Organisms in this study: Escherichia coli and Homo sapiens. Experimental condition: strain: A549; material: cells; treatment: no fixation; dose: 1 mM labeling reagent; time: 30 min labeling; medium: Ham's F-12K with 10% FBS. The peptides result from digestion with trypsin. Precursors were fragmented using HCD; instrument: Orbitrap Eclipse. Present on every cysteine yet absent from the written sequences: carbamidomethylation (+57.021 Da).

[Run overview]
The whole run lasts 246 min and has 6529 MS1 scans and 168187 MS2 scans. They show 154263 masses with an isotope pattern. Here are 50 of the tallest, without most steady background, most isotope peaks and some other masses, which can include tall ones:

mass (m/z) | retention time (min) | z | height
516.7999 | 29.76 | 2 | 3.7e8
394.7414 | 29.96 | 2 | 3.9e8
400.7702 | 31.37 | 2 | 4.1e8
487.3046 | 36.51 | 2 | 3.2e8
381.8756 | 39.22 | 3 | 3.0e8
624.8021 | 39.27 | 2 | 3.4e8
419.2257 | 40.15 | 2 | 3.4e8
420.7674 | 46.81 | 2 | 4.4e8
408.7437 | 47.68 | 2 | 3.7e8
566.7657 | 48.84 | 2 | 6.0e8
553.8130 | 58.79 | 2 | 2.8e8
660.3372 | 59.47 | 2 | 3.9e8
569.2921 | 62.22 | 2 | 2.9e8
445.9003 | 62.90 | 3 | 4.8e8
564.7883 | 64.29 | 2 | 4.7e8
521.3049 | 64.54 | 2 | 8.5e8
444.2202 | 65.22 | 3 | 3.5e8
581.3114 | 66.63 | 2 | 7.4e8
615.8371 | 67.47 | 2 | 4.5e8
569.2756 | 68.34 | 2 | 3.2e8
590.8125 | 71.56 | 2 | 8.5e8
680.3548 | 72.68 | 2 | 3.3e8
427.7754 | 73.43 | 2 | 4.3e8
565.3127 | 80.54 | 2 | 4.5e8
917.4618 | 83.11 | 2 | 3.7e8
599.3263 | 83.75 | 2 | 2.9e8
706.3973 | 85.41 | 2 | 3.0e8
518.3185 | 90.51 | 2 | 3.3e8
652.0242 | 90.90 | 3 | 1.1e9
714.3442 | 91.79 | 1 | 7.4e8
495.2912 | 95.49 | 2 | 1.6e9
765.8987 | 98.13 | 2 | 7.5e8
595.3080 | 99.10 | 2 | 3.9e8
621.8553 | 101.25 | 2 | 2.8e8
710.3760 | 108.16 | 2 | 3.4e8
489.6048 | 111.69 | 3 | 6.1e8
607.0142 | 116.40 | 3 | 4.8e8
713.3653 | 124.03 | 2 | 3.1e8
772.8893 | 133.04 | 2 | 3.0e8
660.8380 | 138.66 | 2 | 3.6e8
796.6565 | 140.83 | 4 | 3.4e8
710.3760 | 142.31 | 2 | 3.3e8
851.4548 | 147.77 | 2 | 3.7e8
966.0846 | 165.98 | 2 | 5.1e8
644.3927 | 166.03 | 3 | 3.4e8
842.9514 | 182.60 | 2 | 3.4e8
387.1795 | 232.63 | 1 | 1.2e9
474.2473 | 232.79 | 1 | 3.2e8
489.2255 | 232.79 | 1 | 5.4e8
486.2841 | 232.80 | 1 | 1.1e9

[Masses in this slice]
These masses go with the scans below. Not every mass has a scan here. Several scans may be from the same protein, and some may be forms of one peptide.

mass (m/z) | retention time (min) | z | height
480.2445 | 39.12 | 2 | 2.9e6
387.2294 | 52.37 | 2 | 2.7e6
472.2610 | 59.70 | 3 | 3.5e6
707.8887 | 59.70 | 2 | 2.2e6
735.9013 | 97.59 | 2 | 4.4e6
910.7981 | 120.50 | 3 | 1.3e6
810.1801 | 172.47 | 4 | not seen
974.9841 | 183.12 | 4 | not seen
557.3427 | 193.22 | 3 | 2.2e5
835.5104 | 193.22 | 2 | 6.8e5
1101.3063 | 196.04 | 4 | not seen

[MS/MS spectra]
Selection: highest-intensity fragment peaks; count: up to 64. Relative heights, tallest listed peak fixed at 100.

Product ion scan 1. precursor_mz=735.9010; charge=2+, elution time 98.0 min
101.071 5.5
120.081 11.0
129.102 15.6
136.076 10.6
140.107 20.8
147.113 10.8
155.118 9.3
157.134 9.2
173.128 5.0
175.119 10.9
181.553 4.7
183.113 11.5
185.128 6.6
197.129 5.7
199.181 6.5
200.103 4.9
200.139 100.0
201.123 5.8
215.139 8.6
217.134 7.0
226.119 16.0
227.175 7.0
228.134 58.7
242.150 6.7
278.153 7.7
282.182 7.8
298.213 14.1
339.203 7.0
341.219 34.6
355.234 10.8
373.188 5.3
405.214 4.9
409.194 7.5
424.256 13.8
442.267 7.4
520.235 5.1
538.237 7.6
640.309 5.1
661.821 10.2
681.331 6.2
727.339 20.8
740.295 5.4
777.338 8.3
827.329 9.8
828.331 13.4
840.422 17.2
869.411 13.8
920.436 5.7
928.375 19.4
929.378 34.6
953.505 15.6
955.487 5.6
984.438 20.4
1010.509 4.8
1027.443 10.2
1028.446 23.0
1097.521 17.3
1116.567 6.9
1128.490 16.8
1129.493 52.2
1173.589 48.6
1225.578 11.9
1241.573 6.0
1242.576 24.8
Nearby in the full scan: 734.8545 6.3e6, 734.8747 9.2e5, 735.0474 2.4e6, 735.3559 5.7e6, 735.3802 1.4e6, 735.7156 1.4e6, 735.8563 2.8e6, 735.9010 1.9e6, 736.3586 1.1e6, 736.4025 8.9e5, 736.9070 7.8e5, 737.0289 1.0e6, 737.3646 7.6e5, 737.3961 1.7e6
Top candidate: LK(prop)GYLISGSSYAR, 90%
Fragment ions:
| m/z | ion |
|---|---|
| 136.076 | immonium Y |
| 175.119 | y1 |
| 298.213 | b2 |
| 355.234 | b3 |
| 640.309 | y6 |
| 727.339 | y7 |
| 840.422 | y8 |
| 953.505 | y9 |
| 1116.567 | y10 |
| 1173.589 | y11 |

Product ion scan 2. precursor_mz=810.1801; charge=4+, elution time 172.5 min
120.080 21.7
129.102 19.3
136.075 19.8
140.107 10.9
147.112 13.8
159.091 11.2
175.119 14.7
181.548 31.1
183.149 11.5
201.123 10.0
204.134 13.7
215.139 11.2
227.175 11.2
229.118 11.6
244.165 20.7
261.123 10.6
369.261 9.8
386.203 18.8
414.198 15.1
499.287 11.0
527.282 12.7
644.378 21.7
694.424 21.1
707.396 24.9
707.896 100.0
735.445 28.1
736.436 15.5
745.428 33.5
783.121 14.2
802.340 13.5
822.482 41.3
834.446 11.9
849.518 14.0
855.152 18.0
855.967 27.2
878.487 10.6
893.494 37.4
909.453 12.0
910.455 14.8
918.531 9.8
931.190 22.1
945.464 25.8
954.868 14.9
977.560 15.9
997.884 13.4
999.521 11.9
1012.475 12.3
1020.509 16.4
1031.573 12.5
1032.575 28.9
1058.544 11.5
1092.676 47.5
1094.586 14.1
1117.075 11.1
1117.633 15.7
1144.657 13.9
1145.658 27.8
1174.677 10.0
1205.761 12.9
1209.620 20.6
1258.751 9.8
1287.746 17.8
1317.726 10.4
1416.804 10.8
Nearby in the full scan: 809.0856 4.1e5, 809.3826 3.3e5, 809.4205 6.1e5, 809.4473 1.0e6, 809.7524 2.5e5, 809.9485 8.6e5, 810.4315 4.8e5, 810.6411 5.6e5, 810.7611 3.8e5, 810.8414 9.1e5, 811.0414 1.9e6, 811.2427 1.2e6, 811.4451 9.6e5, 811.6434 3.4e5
Top candidate: unknown

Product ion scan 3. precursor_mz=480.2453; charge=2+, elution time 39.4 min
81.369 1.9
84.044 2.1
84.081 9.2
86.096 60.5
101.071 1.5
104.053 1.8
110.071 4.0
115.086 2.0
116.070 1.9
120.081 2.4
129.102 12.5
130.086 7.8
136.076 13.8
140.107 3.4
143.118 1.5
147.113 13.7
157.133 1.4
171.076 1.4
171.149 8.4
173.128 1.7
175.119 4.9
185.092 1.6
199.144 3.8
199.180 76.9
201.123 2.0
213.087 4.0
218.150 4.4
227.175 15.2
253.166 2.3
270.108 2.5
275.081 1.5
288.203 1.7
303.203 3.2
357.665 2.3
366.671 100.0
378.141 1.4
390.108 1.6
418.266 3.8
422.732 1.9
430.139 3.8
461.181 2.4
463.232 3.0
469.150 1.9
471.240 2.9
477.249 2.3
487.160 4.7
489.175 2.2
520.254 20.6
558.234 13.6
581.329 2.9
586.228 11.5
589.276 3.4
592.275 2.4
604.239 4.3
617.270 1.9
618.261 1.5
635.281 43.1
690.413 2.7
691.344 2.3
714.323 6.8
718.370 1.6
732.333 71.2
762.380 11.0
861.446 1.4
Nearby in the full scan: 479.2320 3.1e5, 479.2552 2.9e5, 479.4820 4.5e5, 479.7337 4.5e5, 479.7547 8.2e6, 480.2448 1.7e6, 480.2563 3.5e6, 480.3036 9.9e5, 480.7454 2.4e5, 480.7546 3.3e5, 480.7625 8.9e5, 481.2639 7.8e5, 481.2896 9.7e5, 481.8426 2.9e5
Top candidate: QSYYSIAK, 95%
Fragment ions:
| m/z | ion |
|---|---|
| 84.044 | immonium Q-17 |
| 84.081 | immonium K-17 |
| 86.096 | immonium L/I |
| 101.071 | a1 |
| 129.102 | y1-18 |
| 130.086 | y1-17 |
| 136.076 | immonium Y |
| 147.113 | y1 |
| 201.123 | y2-17 |
| 218.150 | y2 |
| 418.266 | y4 |
| 471.240 | precursor-18^2+ |
| 581.329 | y5 |
Probable second peptide in the scan: VVAVDCGIK, 2+, precursor 480.76. Ions: b2 199.144, y4 477.249, y5 592.275, y6 691.344, y7 762.380, y8 861.446

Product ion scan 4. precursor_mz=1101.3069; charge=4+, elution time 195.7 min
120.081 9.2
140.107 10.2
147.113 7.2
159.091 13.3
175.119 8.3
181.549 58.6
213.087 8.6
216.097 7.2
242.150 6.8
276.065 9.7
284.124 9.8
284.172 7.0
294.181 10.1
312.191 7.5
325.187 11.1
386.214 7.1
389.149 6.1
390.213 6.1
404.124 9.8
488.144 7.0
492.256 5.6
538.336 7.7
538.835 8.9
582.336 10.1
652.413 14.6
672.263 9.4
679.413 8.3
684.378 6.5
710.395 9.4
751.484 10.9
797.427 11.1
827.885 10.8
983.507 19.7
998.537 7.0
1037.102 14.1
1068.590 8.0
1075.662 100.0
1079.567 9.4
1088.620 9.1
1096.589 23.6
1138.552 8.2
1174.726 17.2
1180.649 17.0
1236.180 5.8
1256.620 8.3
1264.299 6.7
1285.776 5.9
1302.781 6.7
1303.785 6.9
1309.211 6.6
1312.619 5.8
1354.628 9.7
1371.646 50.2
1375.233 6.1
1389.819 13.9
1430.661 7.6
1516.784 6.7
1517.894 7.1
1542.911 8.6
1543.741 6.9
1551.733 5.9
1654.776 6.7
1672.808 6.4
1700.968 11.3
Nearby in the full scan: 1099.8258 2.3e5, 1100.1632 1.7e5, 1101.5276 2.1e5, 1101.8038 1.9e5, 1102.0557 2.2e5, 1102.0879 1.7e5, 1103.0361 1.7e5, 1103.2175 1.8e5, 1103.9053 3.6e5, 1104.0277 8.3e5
Top candidate: QTRPVQSWLCDPDAMEQGETPLTMLQSQVPNIVK(prop)ALHK, 85%
Fragment ions:
| m/z | ion |
|---|---|
| 147.113 | y1 |
| 159.091 | immonium W |
| 213.087 | b2-17 |
| 216.097 | internal QS |
| 242.150 | internal LQ |
| 276.065 | internal CD |
| 284.124 | internal PDA |
| 284.172 | y2 |
| 294.181 | internal TPL-18 |
| 312.191 | internal TPL |
| 325.187 | internal PVQ |
| 386.214 | b3 |
| 389.149 | internal LCD |
| 390.213 | b7-18^2+ |
| 488.144 | internal CDPD |
| 492.256 | b8^2+ |
| 538.336 | y9^2+ |
| 538.835 | y9^2+ M+1 |
| 582.336 | b5 |
| 652.413 | y5 |
| 672.263 | internal PDAMEQ |
| 679.413 | internal PNIVK(prop)A |
| 684.378 | internal PLTMLQ |
| 710.395 | b6 |
| 751.484 | y6 |
| 797.427 | b7 |
| 827.885 | b14^2+ |
| 983.507 | b8 |
| 1037.102 | y18^2+ |
| 1068.590 | a9 |
| 1075.662 | y9 |
| 1079.567 | b9-17 |
| 1096.589 | b9 |
| 1174.726 | y10 |
| 1180.649 | y21^2+ |
| 1236.180 | y22-17^2+ |
| 1256.620 | b10 |
| 1285.776 | y11-17 |
| 1302.781 | y11 |
| 1303.785 | y11 M+1 |
| 1309.211 | y23^2+ |
| 1354.628 | b11-17 |
| 1371.646 | b11 |
| 1389.819 | y12 |
| 1517.894 | y13 |
| 1654.776 | b14 |

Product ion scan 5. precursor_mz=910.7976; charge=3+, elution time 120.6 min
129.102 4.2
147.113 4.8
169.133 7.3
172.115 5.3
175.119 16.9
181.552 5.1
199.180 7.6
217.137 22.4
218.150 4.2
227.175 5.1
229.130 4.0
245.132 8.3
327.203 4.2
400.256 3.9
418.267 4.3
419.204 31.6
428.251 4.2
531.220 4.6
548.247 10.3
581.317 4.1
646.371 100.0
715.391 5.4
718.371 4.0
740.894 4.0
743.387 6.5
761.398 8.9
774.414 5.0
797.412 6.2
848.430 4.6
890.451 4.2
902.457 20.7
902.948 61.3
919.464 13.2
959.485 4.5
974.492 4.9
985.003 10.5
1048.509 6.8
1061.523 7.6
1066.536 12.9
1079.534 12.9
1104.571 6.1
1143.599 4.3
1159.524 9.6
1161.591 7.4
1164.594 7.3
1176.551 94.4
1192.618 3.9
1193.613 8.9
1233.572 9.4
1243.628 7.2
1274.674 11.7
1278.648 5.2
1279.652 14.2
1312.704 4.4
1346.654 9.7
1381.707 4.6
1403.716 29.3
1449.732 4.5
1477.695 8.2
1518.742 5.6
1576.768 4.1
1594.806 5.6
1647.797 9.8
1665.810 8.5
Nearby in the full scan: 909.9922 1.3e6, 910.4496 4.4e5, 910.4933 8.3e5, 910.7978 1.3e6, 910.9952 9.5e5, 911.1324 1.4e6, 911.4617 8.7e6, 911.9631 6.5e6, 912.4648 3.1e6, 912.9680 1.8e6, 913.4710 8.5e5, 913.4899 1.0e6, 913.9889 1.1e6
Top candidate: MLTGPVYSQSTALTHK(prop)QSYYSIAK, 40%
Fragment ions:
| m/z | ion |
|---|---|
| 129.102 | y1-18 |
| 147.113 | y1 |
| 217.137 | a2 |
| 218.150 | y2 |
| 245.132 | b2 |
| 400.256 | y4-18 |
| 418.267 | y4 |
| 581.317 | b6-18 |
| 774.414 | y13-18^2+ |
| 959.485 | y8 |
| 985.003 | y17^2+ |
| 1066.536 | y18^2+ |
| 1143.599 | y9 |
| 1164.594 | y20^2+ |
| 1243.628 | y22^2+ |
| 1381.707 | y11 |

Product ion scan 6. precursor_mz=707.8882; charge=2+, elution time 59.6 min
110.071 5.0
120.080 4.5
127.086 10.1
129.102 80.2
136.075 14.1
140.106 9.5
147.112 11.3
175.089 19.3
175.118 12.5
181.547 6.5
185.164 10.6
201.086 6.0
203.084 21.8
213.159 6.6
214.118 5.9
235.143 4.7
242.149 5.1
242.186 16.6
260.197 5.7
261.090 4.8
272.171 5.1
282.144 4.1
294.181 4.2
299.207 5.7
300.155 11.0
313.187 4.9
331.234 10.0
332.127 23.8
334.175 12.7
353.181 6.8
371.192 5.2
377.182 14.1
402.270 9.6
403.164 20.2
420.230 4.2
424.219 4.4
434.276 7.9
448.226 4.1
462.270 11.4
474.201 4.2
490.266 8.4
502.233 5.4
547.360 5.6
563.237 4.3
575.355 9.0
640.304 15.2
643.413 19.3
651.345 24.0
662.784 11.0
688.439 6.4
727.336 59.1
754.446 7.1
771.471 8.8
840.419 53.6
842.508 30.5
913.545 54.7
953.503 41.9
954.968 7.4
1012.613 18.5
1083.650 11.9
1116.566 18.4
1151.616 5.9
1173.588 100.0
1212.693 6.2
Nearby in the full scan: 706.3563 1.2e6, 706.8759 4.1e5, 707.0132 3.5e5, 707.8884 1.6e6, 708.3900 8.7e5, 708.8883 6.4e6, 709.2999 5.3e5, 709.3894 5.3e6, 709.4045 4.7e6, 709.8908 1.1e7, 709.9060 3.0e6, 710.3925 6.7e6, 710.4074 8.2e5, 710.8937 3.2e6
Relative to scan 1, this peptide measures about 56.03 Da lighter. Shared peaks include scan 1's y1, y6, y7, y8, y9, y10 and y11. Shifted by that mass: scan 1's b2 to 242.186, b3 to 299.207.
Top candidate: LKGYLISGSSYAR, 99%
Fragment ions:
| m/z | ion |
|---|---|
| 136.075 | immonium Y |
| 175.118 | y1 |
| 242.186 | b2 |
| 299.207 | b3 |
| 334.175 | internal GYL |
| 434.276 | a4 |
| 462.270 | b4 |
| 547.360 | a5 |
| 575.355 | b5 |
| 640.304 | y6 |
| 651.345 | y12^2+ |
| 688.439 | b6 |
| 727.336 | y7 |
| 840.419 | y8 |
| 953.503 | y9 |
| 1116.566 | y10 |
| 1151.616 | b11-18 |
| 1173.588 | y11 |

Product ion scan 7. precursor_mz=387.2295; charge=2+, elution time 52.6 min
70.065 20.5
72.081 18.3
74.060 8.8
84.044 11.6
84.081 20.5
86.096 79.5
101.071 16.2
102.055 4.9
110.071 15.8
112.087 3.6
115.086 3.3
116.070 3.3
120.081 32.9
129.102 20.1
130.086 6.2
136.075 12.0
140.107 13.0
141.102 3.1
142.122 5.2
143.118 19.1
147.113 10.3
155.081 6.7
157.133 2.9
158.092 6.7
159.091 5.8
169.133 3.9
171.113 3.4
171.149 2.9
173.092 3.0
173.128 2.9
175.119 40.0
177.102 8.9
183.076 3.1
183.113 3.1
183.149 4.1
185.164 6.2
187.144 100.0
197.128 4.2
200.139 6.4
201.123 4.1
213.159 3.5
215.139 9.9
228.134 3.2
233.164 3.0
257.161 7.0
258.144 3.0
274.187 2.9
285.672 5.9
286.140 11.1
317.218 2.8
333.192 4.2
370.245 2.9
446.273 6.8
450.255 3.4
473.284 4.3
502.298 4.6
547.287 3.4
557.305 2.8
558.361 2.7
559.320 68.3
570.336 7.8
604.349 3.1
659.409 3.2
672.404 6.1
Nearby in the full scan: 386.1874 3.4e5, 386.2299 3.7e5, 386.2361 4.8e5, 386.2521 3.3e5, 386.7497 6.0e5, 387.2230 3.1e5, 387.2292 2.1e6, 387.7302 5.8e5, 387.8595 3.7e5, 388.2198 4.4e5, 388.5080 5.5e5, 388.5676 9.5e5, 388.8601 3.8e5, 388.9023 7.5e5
Top candidate: TINQIGK, 80%; or TLGDLVR, 15%
Fragment ions, taking the likeliest candidate:
| m/z | ion |
|---|---|
| 74.060 | a1 |
| 84.044 | immonium Q-17 |
| 84.081 | immonium K-17 |
| 86.096 | immonium L/I |
| 101.071 | immonium Q |
| 129.102 | y1-18 |
| 130.086 | y1-17 |
| 143.118 | internal IG-28 |
| 147.113 | y1 |
| 171.113 | internal IG |
| 187.144 | a2 |
| 197.128 | b2-18 |
| 200.139 | internal IN-28 |
| 215.139 | b2 |
| 228.134 | internal IN |
| 317.218 | y3 |
| 559.320 | y5 |
| 672.404 | y6 |

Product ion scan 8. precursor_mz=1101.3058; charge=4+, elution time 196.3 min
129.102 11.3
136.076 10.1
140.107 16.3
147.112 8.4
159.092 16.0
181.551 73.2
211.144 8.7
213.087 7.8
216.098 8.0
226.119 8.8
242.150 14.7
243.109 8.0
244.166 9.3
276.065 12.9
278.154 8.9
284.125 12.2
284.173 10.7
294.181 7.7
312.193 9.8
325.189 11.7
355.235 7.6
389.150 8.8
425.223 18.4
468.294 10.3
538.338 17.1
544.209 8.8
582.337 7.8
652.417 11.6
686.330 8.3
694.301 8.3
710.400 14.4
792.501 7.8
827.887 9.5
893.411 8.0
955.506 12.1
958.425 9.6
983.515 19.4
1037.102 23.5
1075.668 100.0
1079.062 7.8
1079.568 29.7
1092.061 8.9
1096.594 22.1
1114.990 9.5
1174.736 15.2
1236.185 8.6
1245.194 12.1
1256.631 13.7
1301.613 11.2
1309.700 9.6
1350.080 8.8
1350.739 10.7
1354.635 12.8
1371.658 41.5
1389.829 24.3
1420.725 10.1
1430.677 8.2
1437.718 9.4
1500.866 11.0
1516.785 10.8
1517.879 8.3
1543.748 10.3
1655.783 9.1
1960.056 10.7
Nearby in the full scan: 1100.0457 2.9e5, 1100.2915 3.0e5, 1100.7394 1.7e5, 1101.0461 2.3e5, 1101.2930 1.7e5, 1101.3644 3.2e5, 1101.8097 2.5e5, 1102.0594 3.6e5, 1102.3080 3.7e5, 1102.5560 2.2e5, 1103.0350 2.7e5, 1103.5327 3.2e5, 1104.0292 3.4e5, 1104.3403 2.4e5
Top candidate: QTRPVQSWLCDPDAMEQGETPLTMLQSQVPNIVK(prop)ALHK, 40%
Fragment ions:
| m/z | ion |
|---|---|
| 129.102 | y1-18 |
| 147.112 | y1 |
| 159.092 | immonium W |
| 211.144 | internal PL |
| 213.087 | b2-17 |
| 216.098 | internal QS |
| 242.150 | internal LQ |
| 276.065 | internal CD |
| 284.125 | internal PDA |
| 284.173 | y2 |
| 294.181 | internal TPL-18 |
| 312.193 | internal TPL |
| 325.189 | internal PVQ |
| 355.235 | internal VK(prop)A |
| 389.150 | internal LCD |
| 468.294 | y4 |
| 538.338 | y9^2+ |
| 544.209 | internal PDAME |
| 582.337 | b5 |
| 652.417 | y5 |
| 686.330 | b11^2+ |
| 710.400 | b6 |
| 827.887 | b14^2+ |
| 893.411 | b15^2+ |
| 983.515 | b8 |
| 1037.102 | y18^2+ |
| 1075.668 | y9 |
| 1079.568 | b9-17 |
| 1096.594 | b9 |
| 1114.990 | b19^2+ |
| 1174.736 | y10 |
| 1236.185 | y22-17^2+ |
| 1256.631 | b10 |
| 1354.635 | b11-17 |
| 1371.658 | b11 |
| 1389.829 | y12 |
| 1500.866 | y13-17 |
| 1517.879 | y13 |
| 1655.783 | b29-17^2+ |

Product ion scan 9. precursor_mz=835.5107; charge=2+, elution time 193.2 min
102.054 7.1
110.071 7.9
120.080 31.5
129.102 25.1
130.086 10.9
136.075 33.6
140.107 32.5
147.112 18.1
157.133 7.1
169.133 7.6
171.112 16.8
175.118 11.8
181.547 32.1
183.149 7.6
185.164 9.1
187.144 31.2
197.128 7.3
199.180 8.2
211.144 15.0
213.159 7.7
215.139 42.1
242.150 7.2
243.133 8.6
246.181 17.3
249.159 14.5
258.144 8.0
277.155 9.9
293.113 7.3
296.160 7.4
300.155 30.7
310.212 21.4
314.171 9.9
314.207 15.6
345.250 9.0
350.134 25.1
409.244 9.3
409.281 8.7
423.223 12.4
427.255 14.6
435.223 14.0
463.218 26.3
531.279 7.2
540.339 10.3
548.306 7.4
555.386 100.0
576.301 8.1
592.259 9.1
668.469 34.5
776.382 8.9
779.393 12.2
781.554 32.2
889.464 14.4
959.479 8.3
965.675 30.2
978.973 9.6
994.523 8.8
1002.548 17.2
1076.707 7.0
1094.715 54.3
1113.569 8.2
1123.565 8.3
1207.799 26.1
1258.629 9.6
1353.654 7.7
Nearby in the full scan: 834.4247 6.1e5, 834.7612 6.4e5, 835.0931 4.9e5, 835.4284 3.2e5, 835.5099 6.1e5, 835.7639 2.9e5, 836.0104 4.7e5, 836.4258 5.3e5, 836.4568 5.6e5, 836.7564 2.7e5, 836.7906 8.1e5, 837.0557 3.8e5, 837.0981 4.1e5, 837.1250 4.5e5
Top candidate: IGEYLEK(prop)IIPLVVK, 90%
Fragment ions:
| m/z | ion |
|---|---|
| 102.054 | immonium E |
| 129.102 | y1-18 |
| 130.086 | y1-17 |
| 136.075 | immonium Y |
| 147.112 | y1 |
| 171.112 | b2 |
| 183.149 | internal IP-28 |
| 185.164 | internal LV-28 |
| 211.144 | internal IP |
| 213.159 | internal LV |
| 215.139 | internal LE-28 |
| 243.133 | internal LE |
| 246.181 | y2 |
| 249.159 | internal YL-28 |
| 277.155 | internal YL |
| 293.113 | internal EY |
| 296.160 | internal EK(prop)-18 |
| 300.155 | b3 |
| 310.212 | internal PLV |
| 314.171 | internal EK(prop) |
| 345.250 | y3 |
| 350.134 | internal GEY |
| 409.244 | internal LEK(prop)-18 |
| 409.281 | internal PLVV |
| 427.255 | internal LEK(prop) |
| 435.223 | a4 |
| 463.218 | b4 |
| 540.339 | internal LEK(prop)I |
| 548.306 | a5 |
| 555.386 | y5 |
| 576.301 | b5 |
| 668.469 | y6 |
| 781.554 | y7 |
| 889.464 | b7 |
| 965.675 | y8 |
| 1002.548 | b8 |
| 1076.707 | y9-18 |
| 1094.715 | y9 |
| 1207.799 | y10 |

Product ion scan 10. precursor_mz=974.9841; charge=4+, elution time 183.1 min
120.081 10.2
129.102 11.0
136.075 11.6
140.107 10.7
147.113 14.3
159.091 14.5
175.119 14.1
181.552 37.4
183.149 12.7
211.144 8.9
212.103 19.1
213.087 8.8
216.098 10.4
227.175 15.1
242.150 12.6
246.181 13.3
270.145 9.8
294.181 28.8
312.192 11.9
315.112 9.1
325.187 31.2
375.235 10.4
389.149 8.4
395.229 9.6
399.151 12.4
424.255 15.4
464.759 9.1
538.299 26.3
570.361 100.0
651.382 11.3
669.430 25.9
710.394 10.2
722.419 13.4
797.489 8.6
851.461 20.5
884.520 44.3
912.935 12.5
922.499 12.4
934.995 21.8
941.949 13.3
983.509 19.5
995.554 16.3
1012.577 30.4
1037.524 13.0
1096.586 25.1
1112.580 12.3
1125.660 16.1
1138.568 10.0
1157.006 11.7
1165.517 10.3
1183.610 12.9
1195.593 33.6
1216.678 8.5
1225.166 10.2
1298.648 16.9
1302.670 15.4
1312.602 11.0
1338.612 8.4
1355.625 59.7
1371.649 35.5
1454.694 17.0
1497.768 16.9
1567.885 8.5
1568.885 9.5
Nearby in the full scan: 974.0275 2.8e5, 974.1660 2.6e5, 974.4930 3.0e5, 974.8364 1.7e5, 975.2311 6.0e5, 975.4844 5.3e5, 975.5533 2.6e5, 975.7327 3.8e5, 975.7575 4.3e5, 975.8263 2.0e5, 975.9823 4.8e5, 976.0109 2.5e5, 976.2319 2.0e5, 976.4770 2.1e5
Compared with scan 4, this peptide measures about 505.29 Da lighter. Recurring here: scan 4's b6, b8, b9, b11 and y1. Shifted by that mass: that scan's y9 to 570.361 (y5 here), y10 to 669.430 (y6 here), y11 to 797.489 (y7 here), y12 to 884.520 (y8 here).
Top candidate: QTRPVQSWLCDPDAMEQGETPLTMLQSQVPNIVK, 90%
Fragment ions:
| m/z | ion |
|---|---|
| 129.102 | y1-18 |
| 147.113 | y1 |
| 159.091 | immonium W |
| 212.103 | b2-18 |
| 213.087 | b2-17 |
| 246.181 | y2 |
| 294.181 | internal TPL-18 |
| 312.192 | internal TPL |
| 325.187 | internal PVQ |
| 389.149 | internal LCD |
| 399.151 | internal DPDA |
| 424.255 | internal VPNI |
| 570.361 | y5 |
| 669.430 | y6 |
| 710.394 | b6 |
| 797.489 | y7 |
| 884.520 | y8 |
| 983.509 | b8 |
| 995.554 | y9-17 |
| 1012.577 | y9 |
| 1096.586 | b9 |
| 1125.660 | y10 |
| 1157.006 | b20-17^2+ |
| 1165.517 | b20^2+ |
| 1312.602 | b23-17^2+ |
| 1371.649 | b11 |
| 1567.885 | y14 |
| 1568.885 | y14 M+1 |

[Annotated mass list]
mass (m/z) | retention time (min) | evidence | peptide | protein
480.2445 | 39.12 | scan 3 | QSYYSIAK | CAND1
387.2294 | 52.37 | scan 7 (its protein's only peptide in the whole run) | TINQIGK (uncertain) | MATN1, if the peptide is right (rests on one peptide)
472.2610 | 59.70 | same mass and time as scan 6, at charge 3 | LKGYLISGSSYAR | CAND1
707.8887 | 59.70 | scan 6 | LKGYLISGSSYAR | CAND1
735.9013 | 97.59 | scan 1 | LK(prop)GYLISGSSYAR | CAND1
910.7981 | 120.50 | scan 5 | MLTGPVYSQSTALTHK(prop)QSYYSIAK (only a guess) | CAND1, if the peptide is right
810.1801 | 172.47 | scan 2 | no label | -
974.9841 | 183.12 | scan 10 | QTRPVQSWLCDPDAMEQGETPLTMLQSQVPNIVK | CAND1
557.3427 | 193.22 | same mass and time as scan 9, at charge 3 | IGEYLEK(prop)IIPLVVK | CAND1
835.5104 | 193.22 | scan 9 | IGEYLEK(prop)IIPLVVK | CAND1
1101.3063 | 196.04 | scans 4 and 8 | QTRPVQSWLCDPDAMEQGETPLTMLQSQVPNIVK(prop)ALHK | CAND1

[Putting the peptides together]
- Scans 1, 3, 4, 6, 9 and 10: 5 peptides of Cullin-associated NEDD8-dissociated protein 1 (CAND1, Q86VP6). These scans cover residues 249-262, 404-441, 794-801 and 970-982 of its 1230 residues. Scans 5 and 8 may belong here too.